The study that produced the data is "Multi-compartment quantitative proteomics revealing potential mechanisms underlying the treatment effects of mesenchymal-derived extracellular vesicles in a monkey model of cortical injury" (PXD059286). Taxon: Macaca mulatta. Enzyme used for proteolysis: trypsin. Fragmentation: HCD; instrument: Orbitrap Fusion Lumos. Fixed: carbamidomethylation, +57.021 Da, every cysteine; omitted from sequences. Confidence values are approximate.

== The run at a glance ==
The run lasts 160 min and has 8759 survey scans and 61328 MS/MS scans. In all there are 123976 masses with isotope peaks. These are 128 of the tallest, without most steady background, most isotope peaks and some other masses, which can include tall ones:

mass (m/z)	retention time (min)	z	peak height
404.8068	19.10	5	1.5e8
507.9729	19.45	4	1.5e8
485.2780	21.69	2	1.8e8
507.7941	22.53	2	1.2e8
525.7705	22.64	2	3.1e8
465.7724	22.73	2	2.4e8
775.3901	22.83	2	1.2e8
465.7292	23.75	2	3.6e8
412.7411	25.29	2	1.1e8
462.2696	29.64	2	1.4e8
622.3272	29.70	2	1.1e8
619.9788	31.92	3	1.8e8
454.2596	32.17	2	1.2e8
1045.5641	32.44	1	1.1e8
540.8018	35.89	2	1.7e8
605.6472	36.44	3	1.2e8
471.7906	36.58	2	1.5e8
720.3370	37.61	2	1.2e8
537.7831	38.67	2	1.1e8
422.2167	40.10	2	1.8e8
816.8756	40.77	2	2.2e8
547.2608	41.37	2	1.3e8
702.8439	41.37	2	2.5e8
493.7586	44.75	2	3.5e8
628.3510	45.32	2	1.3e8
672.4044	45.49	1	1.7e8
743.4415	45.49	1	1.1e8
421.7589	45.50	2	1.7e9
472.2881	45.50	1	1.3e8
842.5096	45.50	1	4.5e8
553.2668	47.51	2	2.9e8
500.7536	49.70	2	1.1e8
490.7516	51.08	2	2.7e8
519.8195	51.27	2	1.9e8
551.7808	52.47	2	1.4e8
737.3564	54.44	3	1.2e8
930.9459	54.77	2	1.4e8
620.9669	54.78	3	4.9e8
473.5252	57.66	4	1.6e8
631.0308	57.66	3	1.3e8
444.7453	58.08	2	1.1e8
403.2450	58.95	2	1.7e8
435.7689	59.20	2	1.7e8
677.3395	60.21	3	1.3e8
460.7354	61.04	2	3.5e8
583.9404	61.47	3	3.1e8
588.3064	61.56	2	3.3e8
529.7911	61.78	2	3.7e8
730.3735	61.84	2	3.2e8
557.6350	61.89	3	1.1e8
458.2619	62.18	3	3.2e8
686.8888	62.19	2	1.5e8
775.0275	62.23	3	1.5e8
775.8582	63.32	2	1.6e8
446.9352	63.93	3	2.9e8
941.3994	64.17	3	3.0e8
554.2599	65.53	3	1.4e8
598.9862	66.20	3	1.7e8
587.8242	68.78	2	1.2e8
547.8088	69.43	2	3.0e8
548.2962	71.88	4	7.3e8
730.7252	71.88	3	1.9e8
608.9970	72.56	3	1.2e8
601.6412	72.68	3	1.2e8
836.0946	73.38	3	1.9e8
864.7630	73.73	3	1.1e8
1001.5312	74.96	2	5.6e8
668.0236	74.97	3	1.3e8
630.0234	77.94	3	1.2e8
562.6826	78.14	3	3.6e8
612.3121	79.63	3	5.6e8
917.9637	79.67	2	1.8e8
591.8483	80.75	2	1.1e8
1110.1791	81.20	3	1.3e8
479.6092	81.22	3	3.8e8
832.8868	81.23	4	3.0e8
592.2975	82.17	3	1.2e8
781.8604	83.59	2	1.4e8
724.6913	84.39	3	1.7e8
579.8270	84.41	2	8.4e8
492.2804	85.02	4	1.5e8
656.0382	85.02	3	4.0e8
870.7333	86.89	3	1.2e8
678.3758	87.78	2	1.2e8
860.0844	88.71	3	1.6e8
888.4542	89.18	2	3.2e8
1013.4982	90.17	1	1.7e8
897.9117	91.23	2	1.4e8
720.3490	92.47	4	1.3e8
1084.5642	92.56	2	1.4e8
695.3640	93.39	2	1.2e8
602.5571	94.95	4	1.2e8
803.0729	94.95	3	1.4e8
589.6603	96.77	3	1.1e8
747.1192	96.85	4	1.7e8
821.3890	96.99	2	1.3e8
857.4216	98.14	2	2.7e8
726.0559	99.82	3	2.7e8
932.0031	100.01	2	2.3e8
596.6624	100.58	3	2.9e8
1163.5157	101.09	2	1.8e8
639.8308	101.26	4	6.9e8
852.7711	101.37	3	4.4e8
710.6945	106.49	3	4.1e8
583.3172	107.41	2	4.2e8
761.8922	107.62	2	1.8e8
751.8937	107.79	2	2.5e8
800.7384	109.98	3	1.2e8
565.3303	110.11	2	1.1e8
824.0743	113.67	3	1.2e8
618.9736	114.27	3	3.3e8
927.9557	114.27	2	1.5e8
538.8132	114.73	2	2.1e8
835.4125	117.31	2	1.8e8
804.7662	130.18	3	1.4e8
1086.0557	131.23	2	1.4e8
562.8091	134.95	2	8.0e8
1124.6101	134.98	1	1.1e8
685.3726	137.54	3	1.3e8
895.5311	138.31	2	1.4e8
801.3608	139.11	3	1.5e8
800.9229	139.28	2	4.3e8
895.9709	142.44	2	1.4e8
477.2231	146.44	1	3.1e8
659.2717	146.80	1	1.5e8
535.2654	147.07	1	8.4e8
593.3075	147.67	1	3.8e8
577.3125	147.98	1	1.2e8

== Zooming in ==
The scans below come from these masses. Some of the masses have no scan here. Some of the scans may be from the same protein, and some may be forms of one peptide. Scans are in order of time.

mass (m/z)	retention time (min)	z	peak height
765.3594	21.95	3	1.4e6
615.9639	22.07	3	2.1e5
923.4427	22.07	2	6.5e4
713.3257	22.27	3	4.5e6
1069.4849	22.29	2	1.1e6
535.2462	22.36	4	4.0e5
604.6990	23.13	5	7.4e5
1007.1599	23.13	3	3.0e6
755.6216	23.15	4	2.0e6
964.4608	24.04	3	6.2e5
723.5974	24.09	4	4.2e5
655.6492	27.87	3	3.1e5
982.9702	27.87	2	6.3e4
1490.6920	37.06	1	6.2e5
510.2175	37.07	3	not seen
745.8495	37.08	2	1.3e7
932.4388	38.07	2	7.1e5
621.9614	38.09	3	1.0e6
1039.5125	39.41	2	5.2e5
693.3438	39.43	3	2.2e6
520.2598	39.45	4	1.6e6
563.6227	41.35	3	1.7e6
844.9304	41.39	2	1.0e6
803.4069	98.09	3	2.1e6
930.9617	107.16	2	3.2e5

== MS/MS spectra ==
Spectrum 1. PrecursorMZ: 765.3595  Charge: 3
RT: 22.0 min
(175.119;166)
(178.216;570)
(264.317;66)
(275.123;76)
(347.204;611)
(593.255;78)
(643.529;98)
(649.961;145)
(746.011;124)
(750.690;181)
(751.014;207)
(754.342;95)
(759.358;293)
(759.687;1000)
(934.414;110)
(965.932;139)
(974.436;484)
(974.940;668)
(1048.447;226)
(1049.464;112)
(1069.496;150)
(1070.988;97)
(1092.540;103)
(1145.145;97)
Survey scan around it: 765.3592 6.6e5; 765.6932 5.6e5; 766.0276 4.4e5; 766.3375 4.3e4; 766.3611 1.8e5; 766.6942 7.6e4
Annotation: 175.119 y1; 347.204 y3; 1048.447 y11; 593.255 y12++; 974.436 b18++; 1092.540 b9-NH3; 759.358 precursor-H2O+++; 759.687 precursor-NH3+++; 974.940 b18++ isotope
Proposed peptides:
  RTCNRPVPQHGGPSCAGDATR [highly likely, 90%]

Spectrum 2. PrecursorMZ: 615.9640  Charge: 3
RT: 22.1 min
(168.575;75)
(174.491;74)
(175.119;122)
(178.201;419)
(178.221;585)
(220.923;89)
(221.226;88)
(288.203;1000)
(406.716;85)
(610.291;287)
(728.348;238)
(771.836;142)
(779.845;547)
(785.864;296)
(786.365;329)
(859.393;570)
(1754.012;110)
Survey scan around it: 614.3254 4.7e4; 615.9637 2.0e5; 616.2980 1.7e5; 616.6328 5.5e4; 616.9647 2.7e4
Annotation: 175.119 y1; 288.203 y2; 728.348 y12++; 785.864 y13++; 859.393 y14++; 779.845 b13++; 610.291 precursor-NH3+++; 786.365 y13++ isotope
Proposed peptides:
  KFDGHRCTGQQQDIR [highly likely, 90%]

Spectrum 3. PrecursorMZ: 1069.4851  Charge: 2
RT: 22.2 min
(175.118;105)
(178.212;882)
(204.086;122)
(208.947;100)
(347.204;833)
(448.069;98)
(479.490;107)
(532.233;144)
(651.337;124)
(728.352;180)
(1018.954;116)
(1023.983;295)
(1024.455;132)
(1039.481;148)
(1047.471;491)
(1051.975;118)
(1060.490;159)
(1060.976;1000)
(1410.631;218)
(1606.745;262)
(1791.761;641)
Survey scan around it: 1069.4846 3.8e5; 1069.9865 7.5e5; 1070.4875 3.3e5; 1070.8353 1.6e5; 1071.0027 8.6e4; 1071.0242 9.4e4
Annotation: 175.118 y1; 347.204 y3; 1410.631 y14; 1606.745 y16; 1018.954 y19++; 532.233 b4; 728.352 b6; 1791.761 b17; 1060.490 precursor-H2O++; 1060.976 precursor-NH3++
Proposed peptides:
  TCNRPVPQHGGPSCAGDATR [highly likely, 90%]

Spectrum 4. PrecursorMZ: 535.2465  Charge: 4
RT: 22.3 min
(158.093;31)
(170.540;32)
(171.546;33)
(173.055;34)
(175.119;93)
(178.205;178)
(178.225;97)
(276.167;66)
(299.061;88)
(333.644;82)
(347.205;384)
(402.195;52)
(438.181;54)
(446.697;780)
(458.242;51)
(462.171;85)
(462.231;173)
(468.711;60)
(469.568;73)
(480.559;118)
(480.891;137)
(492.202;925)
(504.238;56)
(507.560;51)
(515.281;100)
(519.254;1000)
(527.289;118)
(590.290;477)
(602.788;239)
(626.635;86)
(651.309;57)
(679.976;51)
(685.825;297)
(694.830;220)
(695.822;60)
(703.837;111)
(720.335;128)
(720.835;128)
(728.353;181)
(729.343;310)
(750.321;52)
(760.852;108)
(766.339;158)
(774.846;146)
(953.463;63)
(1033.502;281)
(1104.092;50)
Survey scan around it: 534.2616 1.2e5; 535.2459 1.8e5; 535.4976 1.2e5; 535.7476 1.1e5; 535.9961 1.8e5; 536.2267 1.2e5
Same neutral mass as scan 3, at another charge and at about the same time. Recurring here: that scan's b6, y1 and y3.
Annotation: 175.119 y1; 276.167 y2; 347.205 y3; 462.231 y4; 519.254 y5; 590.290 y6; 750.321 y7; 728.353 b6; 953.463 b8; 602.788 b11++; 402.195 b11+++; 651.309 b12++; 694.830 b13++; 774.846 b14++; 158.093 y1-NH3; 685.825 b13-H2O++; 766.339 b14-NH3++; 173.055 GD internal
Proposed peptides:
  TCNRPVPQHGGPSCAGDATR [almost certain, 99%]

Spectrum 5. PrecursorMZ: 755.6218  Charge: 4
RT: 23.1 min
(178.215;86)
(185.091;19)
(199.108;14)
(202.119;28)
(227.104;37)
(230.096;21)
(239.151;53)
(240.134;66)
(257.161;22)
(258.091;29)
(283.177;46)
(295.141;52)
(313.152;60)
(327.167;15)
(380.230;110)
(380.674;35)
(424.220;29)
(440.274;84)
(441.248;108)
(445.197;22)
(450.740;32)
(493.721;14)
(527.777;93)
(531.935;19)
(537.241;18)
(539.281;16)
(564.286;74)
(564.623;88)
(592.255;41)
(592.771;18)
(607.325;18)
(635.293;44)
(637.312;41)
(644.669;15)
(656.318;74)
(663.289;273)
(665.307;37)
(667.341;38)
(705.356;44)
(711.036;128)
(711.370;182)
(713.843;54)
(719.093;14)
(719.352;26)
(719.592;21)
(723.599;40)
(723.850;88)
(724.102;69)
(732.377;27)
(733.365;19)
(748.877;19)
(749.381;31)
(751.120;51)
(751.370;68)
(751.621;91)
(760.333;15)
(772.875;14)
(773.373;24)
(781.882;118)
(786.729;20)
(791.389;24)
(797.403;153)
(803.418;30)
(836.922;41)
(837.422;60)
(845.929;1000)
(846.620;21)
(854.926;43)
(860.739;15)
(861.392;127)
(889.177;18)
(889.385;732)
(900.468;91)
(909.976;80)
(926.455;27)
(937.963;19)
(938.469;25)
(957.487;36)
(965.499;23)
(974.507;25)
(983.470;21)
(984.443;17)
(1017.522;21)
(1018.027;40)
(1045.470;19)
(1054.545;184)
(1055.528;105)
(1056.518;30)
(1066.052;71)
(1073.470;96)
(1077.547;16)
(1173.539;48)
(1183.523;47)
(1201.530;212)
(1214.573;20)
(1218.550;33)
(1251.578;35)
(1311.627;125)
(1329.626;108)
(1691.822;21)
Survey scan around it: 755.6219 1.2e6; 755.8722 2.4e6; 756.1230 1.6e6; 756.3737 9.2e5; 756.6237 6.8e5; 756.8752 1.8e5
Annotation: 440.274 y3; 732.377 y5; 803.418 y6; 900.468 y7; 450.740 y7++; 957.487 y8; 1054.545 y9; 527.777 y9++; 1214.573 y10; 1311.627 y11; 656.318 y11++; 748.877 y13++; 797.403 y14++; 531.935 y14+++; 845.929 y15++; 564.286 y15+++; 909.976 y16++; 1017.522 y18++; 1066.052 y19++; 711.036 y19+++; 592.255 b5; 663.289 b6; 380.674 b7++; 889.385 b8; 445.197 b8++; 493.721 b9++; 1073.470 b10; 537.241 b10++; 1201.530 b11; 1329.626 b12; 713.843 b13++; 854.926 b16++; 983.470 b18++; 860.739 b24+++; 836.922 y15-H2O++; 837.422 y15-NH3++; 965.499 y17-NH3++; 1183.523 b11-H2O; 1691.822 b16-NH3; 635.293 a6; 861.392 a8; 1045.470 a10; 1173.539 a11; 751.120 precursor-H2O++++; 751.370 precursor-NH3++++; 185.091 PS internal; 199.108 PE-CO internal; 227.104 PE internal; 230.096 PC-CO internal; 257.161 QK internal; 258.091 PC internal; 283.177 PGK internal; 295.141 PSQ-H2O internal; 313.152 PSQ internal; 380.230 KPPG internal; 441.248 PSQK internal; 637.312 PPGKPC internal; 667.341 PEPSQK internal; 564.623 y15+++ isotope; 711.370 y19+++ isotope; 749.381 y13++ isotope; 751.621 precursor-NH3++++ isotope; 1018.027 y18++ isotope
Proposed peptides:
  SRTCSAPEPSQKPPGKPCPGPAYEHRK [almost certain, 99%]

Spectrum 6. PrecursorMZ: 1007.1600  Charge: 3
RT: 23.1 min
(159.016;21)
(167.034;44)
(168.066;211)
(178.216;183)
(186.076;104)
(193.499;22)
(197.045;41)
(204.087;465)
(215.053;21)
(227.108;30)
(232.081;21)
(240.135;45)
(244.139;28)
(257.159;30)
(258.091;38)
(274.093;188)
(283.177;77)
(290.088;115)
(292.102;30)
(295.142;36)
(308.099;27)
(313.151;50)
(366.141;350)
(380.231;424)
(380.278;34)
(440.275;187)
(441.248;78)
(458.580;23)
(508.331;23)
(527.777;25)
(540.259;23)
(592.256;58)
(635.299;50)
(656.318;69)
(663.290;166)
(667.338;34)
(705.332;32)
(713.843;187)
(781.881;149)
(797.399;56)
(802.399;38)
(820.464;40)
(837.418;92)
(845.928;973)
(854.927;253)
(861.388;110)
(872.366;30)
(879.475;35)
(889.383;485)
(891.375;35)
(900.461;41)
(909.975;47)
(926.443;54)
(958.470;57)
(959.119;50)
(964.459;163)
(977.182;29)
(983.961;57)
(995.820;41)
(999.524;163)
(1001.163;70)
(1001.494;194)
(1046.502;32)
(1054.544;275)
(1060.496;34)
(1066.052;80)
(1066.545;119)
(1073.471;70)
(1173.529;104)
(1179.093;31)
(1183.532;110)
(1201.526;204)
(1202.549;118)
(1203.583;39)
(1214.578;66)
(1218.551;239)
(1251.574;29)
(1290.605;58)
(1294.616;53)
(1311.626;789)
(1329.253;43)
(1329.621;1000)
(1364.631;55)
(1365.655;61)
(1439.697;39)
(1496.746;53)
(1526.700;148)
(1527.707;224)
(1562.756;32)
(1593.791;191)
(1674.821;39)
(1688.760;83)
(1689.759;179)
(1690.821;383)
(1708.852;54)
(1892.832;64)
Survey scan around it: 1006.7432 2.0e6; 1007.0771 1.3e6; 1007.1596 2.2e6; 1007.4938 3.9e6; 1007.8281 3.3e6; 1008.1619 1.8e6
Same neutral mass as scan 5, at another charge and at about the same time. Shared peaks include scan 5's y9++, y10, y11, y11++, y14++, y15++, y16++ and y19++.
Annotation: 440.275 y3; 900.461 y7; 1054.544 y9; 527.777 y9++; 1214.578 y10; 1311.626 y11; 656.318 y11++; 1496.746 y13; 1593.791 y14; 797.399 y14++; 845.928 y15++; 909.975 y16++; 1066.052 y19++; 1179.093 y21++; 244.139 b2; 592.256 b5; 663.290 b6; 889.383 b8; 1073.471 b10; 1201.526 b11; 1329.621 b12; 713.843 b13++; 1708.852 b16; 854.927 b16++; 1060.496 b20++; 1290.605 b24++; 1294.616 y11-NH3; 837.418 y15-NH3++; 872.366 b8-NH3; 1183.532 b11-H2O; 705.332 b13-NH3++; 1562.756 b15-H2O; 781.881 b15-H2O++; 861.388 a8; 1173.529 a11; 1001.163 precursor-H2O+++; 1001.494 precursor-NH3+++; 257.159 QK internal; 258.091 PC internal; 283.177 PGK internal; 295.142 PSQ-H2O internal; 313.151 PSQ internal; 380.231 KPPG internal; 441.248 PSQK internal; 540.259 PGKPC internal; 667.338 PEPSQK internal; 1066.545 y19++ isotope
Proposed peptides:
  SRTCSAPEPSQKPPGKPCPGPAYEHRK [almost certain, 99%]

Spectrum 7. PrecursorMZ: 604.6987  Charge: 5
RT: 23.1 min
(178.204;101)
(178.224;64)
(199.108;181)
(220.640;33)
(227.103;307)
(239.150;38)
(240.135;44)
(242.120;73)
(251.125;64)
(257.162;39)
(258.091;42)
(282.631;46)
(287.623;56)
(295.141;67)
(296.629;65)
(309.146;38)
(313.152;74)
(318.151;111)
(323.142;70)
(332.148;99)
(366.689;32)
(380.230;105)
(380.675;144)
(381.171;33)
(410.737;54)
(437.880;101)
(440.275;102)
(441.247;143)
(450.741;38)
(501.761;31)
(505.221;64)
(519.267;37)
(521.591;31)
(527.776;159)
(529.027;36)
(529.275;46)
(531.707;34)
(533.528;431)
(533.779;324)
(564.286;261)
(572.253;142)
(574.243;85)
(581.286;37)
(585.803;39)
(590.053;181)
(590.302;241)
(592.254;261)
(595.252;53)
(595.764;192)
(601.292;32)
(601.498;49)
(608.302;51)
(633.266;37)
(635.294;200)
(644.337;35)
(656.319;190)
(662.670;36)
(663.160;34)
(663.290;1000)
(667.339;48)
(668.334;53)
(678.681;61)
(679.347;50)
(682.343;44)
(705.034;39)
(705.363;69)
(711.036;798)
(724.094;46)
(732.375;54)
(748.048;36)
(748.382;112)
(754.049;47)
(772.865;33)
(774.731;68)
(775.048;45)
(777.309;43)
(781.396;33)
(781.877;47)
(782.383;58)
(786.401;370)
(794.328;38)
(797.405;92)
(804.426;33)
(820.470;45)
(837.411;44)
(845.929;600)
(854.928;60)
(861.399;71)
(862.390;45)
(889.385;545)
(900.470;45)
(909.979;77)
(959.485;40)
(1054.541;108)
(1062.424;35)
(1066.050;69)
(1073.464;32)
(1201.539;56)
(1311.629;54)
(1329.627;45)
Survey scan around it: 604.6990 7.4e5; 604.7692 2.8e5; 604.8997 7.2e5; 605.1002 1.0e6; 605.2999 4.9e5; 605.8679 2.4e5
Same neutral mass as scan 5, at another charge and at about the same time. Recurring here: scan 5's y11, y11++, y14++, y15++, y15+++, y16++, y19++ and y19+++.
Annotation: 440.275 y3; 220.640 y3++; 732.375 y5; 366.689 y5++; 900.470 y7; 450.741 y7++; 1054.541 y9; 527.776 y9++; 1311.629 y11; 656.319 y11++; 437.880 y11+++; 797.405 y14++; 845.929 y15++; 564.286 y15+++; 909.979 y16++; 678.681 y18+++; 1066.050 y19++; 711.036 y19+++; 754.049 y20+++; 786.401 y21+++; 505.221 b4; 592.254 b5; 296.629 b5++; 663.290 b6; 332.148 b6++; 380.675 b7++; 889.385 b8; 1073.464 b10; 1201.539 b11; 1329.627 b12; 854.928 b16++; 519.267 y9-NH3++; 837.411 y15-NH3++; 574.243 b5-H2O; 287.623 b5-H2O++; 323.142 b6-H2O++; 781.877 b15-H2O++; 635.294 a6; 601.292 precursor-NH3^5; 199.108 PE-CO internal; 227.103 PE internal; 257.162 QK internal; 258.091 PC internal; 295.141 PSQ-H2O internal; 313.152 PSQ internal; 380.230 KPPG internal; 441.247 PSQK internal; 667.339 PEPSQK internal; 601.498 precursor-NH3^5 isotope; 782.383 b15-H2O++ isotope
Proposed peptides:
  SRTCSAPEPSQKPPGKPCPGPAYEHRK [almost certain, 99%]

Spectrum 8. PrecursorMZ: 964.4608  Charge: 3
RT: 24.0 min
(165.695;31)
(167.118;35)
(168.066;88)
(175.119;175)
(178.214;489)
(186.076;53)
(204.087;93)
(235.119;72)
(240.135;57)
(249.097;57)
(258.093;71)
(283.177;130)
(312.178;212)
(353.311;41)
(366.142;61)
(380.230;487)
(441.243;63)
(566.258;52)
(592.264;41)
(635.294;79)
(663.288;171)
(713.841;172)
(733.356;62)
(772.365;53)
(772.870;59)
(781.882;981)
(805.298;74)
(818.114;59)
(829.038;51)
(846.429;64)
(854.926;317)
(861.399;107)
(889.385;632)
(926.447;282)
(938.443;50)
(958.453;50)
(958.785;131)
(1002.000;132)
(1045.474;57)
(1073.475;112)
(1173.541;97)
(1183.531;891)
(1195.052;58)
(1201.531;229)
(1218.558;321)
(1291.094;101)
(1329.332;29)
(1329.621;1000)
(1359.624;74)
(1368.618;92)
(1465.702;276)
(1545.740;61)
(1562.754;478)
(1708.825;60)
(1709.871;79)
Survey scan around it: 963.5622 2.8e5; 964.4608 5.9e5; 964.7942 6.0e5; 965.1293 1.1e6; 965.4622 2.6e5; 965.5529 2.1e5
Relative to scan 7, the neutral mass is about 128.10 Da lighter. Shared peaks include scan 7's b6, b8, b10, b11, b12 and b16++. Shifted by that mass, divided by the ion's charge: that scan's y3 to 312.178 (y2 here), y9 to 926.447 (y8 here), y11 to 1183.531 (y10 here), y11++ to 592.264 (y10++ here), y14++ to 733.356 (y13++ here).
Annotation: 175.119 y1; 312.178 y2; 926.447 y8; 1183.531 y10; 592.264 y10++; 1465.702 y13; 733.356 y13++; 1562.754 y14; 781.882 y14++; 1002.000 y18++; 663.288 b6; 889.385 b8; 1073.475 b10; 1201.531 b11; 1329.621 b12; 713.841 b13++; 854.926 b16++; 1545.740 y14-NH3; 772.870 y14-H2O++; 635.294 a6; 1045.474 a10; 958.453 precursor-H2O+++; 958.785 precursor-NH3+++; 258.093 PC internal; 283.177 PGK internal; 380.230 KPPG internal; 441.243 PSQK internal
Proposed peptides:
  SRTCSAPEPSQKPPGKPCPGPAYEHR [highly likely, 90%]

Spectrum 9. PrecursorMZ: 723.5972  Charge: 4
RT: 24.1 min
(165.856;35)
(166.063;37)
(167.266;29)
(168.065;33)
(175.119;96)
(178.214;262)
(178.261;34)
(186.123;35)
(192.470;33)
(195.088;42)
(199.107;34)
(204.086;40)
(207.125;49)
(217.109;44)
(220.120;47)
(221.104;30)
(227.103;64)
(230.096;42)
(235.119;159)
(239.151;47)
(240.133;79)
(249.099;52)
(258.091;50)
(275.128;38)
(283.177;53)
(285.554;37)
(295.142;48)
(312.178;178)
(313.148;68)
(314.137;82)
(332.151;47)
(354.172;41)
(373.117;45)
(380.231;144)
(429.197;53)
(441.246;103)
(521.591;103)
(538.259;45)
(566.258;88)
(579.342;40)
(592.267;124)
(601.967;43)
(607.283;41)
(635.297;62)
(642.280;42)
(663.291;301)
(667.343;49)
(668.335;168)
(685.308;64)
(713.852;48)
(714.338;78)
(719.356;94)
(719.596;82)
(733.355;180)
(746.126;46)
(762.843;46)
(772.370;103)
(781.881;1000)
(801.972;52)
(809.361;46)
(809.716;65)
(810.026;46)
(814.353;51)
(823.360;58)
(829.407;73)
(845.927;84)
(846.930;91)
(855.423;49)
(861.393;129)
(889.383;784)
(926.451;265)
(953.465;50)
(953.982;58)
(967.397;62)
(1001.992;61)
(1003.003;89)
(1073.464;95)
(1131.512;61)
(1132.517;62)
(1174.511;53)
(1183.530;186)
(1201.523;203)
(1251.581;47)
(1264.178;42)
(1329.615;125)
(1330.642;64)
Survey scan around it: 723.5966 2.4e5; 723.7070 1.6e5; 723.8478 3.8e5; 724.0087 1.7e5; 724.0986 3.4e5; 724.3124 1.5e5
Same neutral mass as scan 8, at another charge and at about the same time. Recurring here: that scan's y1, y2, y8, y10, y10++, y13++, y14++ and y18++.
Annotation: 175.119 y1; 312.178 y2; 772.370 y6; 829.407 y7; 926.451 y8; 1183.530 y10; 592.267 y10++; 733.355 y13++; 781.881 y14++; 521.591 y14+++; 845.927 y15++; 953.465 y17++; 1001.992 y18++; 668.335 y18+++; 663.291 b6; 332.151 b6++; 889.383 b8; 1073.464 b10; 1201.523 b11; 1329.615 b12; 713.852 b13++; 635.297 a6; 861.393 a8; 186.123 GK internal; 199.107 PE-CO internal; 227.103 PE internal; 230.096 PC-CO internal; 258.091 PC internal; 283.177 PGK internal; 295.142 PSQ-H2O internal; 313.148 PSQ internal; 314.137 EPS internal; 380.231 KPPG internal; 441.246 PSQK internal; 667.343 PEPSQK internal
Proposed peptides:
  SRTCSAPEPSQKPPGKPCPGPAYEHR [almost certain, 99%]

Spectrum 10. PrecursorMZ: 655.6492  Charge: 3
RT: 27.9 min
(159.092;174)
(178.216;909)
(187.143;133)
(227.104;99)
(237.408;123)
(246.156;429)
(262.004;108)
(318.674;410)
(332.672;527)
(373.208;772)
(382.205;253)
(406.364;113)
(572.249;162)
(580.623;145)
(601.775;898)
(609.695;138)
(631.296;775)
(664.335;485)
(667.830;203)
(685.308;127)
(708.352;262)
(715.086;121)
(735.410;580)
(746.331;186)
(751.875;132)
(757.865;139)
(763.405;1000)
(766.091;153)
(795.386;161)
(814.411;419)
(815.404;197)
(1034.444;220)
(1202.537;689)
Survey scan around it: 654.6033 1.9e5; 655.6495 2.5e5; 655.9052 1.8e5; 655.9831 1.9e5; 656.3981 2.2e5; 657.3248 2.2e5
Annotation: 631.296 y5; 746.331 y6; 1034.444 y8; 1202.537 y10; 601.775 y10++; 664.335 b5; 332.672 b5++; 763.405 b6; 382.205 b6++; 667.830 b11++; 735.410 a6; 227.104 PE internal; 572.249 PACKD internal
Proposed peptides:
  RPCLHVPACKDPEEEK [highly likely, 90%]

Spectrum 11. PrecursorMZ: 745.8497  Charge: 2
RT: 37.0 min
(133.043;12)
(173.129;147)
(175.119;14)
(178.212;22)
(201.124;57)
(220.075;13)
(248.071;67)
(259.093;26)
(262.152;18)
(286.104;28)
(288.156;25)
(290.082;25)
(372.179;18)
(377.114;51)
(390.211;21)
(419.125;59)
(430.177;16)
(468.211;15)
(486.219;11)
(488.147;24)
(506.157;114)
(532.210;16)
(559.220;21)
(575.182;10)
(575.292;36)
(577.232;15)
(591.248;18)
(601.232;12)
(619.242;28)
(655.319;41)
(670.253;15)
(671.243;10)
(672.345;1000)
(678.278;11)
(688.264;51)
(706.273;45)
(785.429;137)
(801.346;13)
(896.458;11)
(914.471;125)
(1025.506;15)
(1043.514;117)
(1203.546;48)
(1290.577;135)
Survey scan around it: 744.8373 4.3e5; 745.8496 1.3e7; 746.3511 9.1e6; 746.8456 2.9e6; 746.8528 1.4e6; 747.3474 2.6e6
Annotation: 175.119 y1; 262.152 y2; 390.211 y3; 575.292 y5; 672.345 y6; 785.429 y7; 914.471 y8; 1043.514 y9; 1203.546 y10; 1290.577 y11; 201.124 b2; 288.156 b3; 577.232 b5; 706.273 b6; 655.319 y6-NH3; 896.458 y8-H2O; 1025.506 y9-H2O; 430.177 b4-H2O; 559.220 b5-H2O; 688.264 b6-H2O; 801.346 b7-H2O; 173.129 a2; 678.278 a6; 220.075 SC-CO internal; 248.071 SC internal; 259.093 EE internal; 290.082 CE internal; 372.179 EEI internal; 377.114 SCE internal; 419.125 CEE internal; 506.157 SCEE internal; 532.210 CEEI internal; 133.043 imm(C(cam))
Proposed peptides:
  SISCEEIPGQQSR [almost certain, 99%]

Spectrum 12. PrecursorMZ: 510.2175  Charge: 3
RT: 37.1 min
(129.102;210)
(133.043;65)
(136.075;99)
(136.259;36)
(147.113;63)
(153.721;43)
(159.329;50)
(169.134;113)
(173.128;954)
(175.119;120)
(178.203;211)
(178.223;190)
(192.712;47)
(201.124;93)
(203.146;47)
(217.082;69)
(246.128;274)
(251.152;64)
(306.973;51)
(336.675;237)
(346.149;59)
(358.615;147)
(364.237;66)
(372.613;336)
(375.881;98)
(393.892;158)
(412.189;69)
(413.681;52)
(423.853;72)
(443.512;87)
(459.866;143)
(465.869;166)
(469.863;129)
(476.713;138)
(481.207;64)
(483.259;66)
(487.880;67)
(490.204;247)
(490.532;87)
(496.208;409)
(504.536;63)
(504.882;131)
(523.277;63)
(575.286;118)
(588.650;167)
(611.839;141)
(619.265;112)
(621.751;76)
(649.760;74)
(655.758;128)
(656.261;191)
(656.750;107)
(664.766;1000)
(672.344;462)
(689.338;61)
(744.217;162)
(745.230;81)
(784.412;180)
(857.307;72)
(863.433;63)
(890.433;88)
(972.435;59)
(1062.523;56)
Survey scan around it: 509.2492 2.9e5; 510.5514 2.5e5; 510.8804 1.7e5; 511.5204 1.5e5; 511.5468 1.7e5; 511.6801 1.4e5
Compared with scan 11, this peptide measures about 37.95 Da heavier. The peaks in common include scan 11's b2, y1, y5 and y6. Moved by the same mass: scan 11's b6 to 744.217.
Annotation: 175.119 y1; 575.286 y5; 672.344 y6; 336.675 y6++; 476.713 y8++; 664.766 y11++; 443.512 y11+++; 481.207 y12+++; 201.124 b2; 744.217 b6; 857.307 b7; 655.758 y11-H2O++; 656.261 y11-NH3++; 173.128 a2; 504.536 precursor-NH3+++; 133.043 imm(C(cam))
Proposed peptides:
  SISCEEIPGQQSR plus a calcium ion in place of two protons (+37.947 Da), site not determined [highly likely, 90%]

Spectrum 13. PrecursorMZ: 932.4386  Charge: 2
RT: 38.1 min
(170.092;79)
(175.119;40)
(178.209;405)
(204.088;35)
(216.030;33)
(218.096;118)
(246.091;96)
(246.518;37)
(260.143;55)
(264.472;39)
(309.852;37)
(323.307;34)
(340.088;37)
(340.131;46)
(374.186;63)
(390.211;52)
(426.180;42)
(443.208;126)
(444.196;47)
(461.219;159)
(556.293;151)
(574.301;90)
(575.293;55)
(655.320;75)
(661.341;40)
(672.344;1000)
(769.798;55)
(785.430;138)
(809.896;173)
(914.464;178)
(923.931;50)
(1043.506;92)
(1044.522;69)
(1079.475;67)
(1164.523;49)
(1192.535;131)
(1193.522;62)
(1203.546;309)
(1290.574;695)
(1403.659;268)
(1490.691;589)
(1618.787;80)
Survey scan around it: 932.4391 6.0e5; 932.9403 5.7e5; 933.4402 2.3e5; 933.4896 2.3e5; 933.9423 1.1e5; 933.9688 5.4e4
Relative to scan 11, this peptide measures about 373.18 Da heavier. Recurring here: scan 11's y3, y5, y6, y7, y8, y9, y10 and y11. Moved by the same mass: scan 11's b2 to 574.301 (b5 here), b3 to 661.341 (b6 here).
Annotation: 175.119 y1; 390.211 y3; 575.293 y5; 672.344 y6; 785.430 y7; 914.464 y8; 1043.506 y9; 1203.546 y10; 1290.574 y11; 1403.659 y12; 1490.691 y13; 1618.787 y14; 809.896 y14++; 246.091 b2; 374.186 b3; 461.219 b4; 574.301 b5; 661.341 b6; 1192.535 b10; 655.320 y6-NH3; 443.208 b4-H2O; 444.196 b4-NH3; 556.293 b5-H2O; 218.096 a2; 923.931 precursor-NH3++; 260.143 MK internal
Proposed peptides:
  NMKSISCEEIPGQQSR [almost certain, 99%]

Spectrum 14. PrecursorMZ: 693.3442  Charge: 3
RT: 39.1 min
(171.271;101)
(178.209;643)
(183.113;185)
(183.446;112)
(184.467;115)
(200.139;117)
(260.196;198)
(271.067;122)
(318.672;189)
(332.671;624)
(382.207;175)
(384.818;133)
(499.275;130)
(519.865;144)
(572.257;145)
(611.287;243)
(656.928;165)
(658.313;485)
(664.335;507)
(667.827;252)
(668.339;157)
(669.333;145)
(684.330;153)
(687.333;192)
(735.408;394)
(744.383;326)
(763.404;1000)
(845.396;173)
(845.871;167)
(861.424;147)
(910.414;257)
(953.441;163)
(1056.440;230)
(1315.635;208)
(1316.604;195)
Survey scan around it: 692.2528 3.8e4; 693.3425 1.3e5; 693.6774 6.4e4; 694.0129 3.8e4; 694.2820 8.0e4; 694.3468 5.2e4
Compared with scan 10, this peptide measures about 113.09 Da heavier. The peaks in common include scan 10's b5, b5++, b6, b6++ and b11++. Shifted by that mass, divided by the ion's charge: that scan's y5 to 744.383 (y6 here), y10++ to 658.313 (y11++ here).
Annotation: 260.196 y2; 744.383 y6; 658.313 y11++; 664.335 b5; 332.671 b5++; 763.404 b6; 382.207 b6++; 667.827 b11++; 845.396 b14++; 735.408 a6; 687.333 precursor-H2O+++
Proposed peptides:
  RPCLHVPACKDPEEEKL [highly likely, 90%]

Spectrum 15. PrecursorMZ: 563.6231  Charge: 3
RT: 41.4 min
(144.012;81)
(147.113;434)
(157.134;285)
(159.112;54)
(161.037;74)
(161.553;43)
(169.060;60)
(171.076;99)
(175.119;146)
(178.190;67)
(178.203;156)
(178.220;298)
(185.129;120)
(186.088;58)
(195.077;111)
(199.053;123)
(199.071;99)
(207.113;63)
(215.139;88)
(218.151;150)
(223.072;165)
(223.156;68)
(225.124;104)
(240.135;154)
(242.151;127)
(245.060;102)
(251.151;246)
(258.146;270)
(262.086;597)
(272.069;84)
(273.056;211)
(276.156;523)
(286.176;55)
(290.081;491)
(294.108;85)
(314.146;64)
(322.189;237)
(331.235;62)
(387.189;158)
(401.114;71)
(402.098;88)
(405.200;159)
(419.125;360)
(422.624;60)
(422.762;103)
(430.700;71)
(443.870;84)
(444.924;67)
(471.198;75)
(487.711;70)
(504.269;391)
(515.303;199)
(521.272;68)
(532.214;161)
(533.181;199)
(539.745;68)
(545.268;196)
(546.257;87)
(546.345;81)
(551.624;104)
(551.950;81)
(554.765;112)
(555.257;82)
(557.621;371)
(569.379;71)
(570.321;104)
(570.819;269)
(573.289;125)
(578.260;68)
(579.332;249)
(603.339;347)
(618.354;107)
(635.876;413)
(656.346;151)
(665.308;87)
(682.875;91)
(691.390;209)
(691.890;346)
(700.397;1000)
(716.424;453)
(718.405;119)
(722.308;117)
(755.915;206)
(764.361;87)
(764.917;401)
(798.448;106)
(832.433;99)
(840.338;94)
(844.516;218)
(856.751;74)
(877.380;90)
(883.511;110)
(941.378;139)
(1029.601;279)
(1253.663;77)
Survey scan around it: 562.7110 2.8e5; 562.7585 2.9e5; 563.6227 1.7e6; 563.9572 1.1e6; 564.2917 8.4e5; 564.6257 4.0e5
Annotation: 147.113 y1; 276.156 y2; 405.200 y3; 504.269 y4; 603.339 y5; 716.424 y6; 844.516 y7; 422.762 y7++; 1029.601 y9; 515.303 y9++; 579.332 y10++; 635.876 y11++; 700.397 y12++; 764.917 y13++; 290.081 b2; 419.125 b3; 532.214 b4; 258.146 y2-H2O; 387.189 y3-H2O; 570.819 y10-NH3++; 691.390 y12-H2O++; 691.890 y12-NH3++; 755.915 y13-H2O++; 272.069 b2-H2O; 401.114 b3-H2O; 262.086 a2; 557.621 precursor-H2O+++; 186.088 QG internal; 242.151 LQ internal; 314.146 QGQ internal
Proposed peptides:
  CEELQGQKLVVEEK [almost certain, 99%]

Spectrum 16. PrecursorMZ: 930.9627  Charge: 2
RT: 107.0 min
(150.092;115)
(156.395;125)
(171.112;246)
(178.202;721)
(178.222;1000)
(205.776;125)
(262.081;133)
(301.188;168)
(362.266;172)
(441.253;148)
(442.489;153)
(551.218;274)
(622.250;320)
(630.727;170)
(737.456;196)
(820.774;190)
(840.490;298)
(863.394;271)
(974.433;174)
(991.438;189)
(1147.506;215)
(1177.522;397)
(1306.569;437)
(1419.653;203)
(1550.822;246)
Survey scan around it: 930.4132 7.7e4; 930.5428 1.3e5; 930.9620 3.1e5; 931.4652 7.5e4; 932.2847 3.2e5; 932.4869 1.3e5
Annotation: 551.218 y4; 622.250 y5; 863.394 y7; 991.438 y8; 1177.522 y9; 1306.569 y10; 1419.653 y11; 171.112 b2; 974.433 y8-NH3
Proposed peptides:
  VALGTLEWQLQACEDK [almost certain, 99%]

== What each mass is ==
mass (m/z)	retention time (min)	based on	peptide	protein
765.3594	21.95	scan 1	RTCNRPVPQHGGPSCAGDATR	CFP
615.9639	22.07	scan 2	KFDGHRCTGQQQDIR	CFP
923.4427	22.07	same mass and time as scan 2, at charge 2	KFDGHRCTGQQQDIR	CFP
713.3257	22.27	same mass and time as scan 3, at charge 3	TCNRPVPQHGGPSCAGDATR	CFP
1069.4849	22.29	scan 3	TCNRPVPQHGGPSCAGDATR	CFP
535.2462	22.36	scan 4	TCNRPVPQHGGPSCAGDATR	CFP
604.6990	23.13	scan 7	SRTCSAPEPSQKPPGKPCPGPAYEHRK	CFP
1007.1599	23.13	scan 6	SRTCSAPEPSQKPPGKPCPGPAYEHRK	CFP
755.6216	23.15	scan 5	SRTCSAPEPSQKPPGKPCPGPAYEHRK	CFP
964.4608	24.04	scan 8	SRTCSAPEPSQKPPGKPCPGPAYEHR	CFP
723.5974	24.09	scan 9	SRTCSAPEPSQKPPGKPCPGPAYEHR	CFP
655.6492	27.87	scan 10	RPCLHVPACKDPEEEK	CFP
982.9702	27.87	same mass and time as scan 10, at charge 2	RPCLHVPACKDPEEEK	CFP
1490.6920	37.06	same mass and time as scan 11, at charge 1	SISCEEIPGQQSR	CFP
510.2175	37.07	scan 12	SISCEEIPGQQSR plus a calcium ion in place of two protons (+37.947 Da), site not determined	CFP
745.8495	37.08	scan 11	SISCEEIPGQQSR	CFP
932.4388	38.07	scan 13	NMKSISCEEIPGQQSR	CFP
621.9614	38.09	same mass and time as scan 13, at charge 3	NMKSISCEEIPGQQSR	CFP
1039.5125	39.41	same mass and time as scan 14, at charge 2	RPCLHVPACKDPEEEKL	CFP
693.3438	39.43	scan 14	RPCLHVPACKDPEEEKL	CFP
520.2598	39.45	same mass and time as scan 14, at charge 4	RPCLHVPACKDPEEEKL	CFP
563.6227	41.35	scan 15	CEELQGQKLVVEEK	CFP
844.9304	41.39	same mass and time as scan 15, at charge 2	CEELQGQKLVVEEK	CFP
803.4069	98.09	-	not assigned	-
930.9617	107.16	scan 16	VALGTLEWQLQACEDK	CFP

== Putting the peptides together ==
- Scans 1, 2, 3, 4, 5, 6, 7, 8, 9, 10, 11, 12, 13, 14, 15 and 16: 11 peptides of Properdin (CFP, F7CGG5). These scans cover residues 115-130, 221-247, 282-302, 331-346, 354-368 and 439-469 of its 469 residues.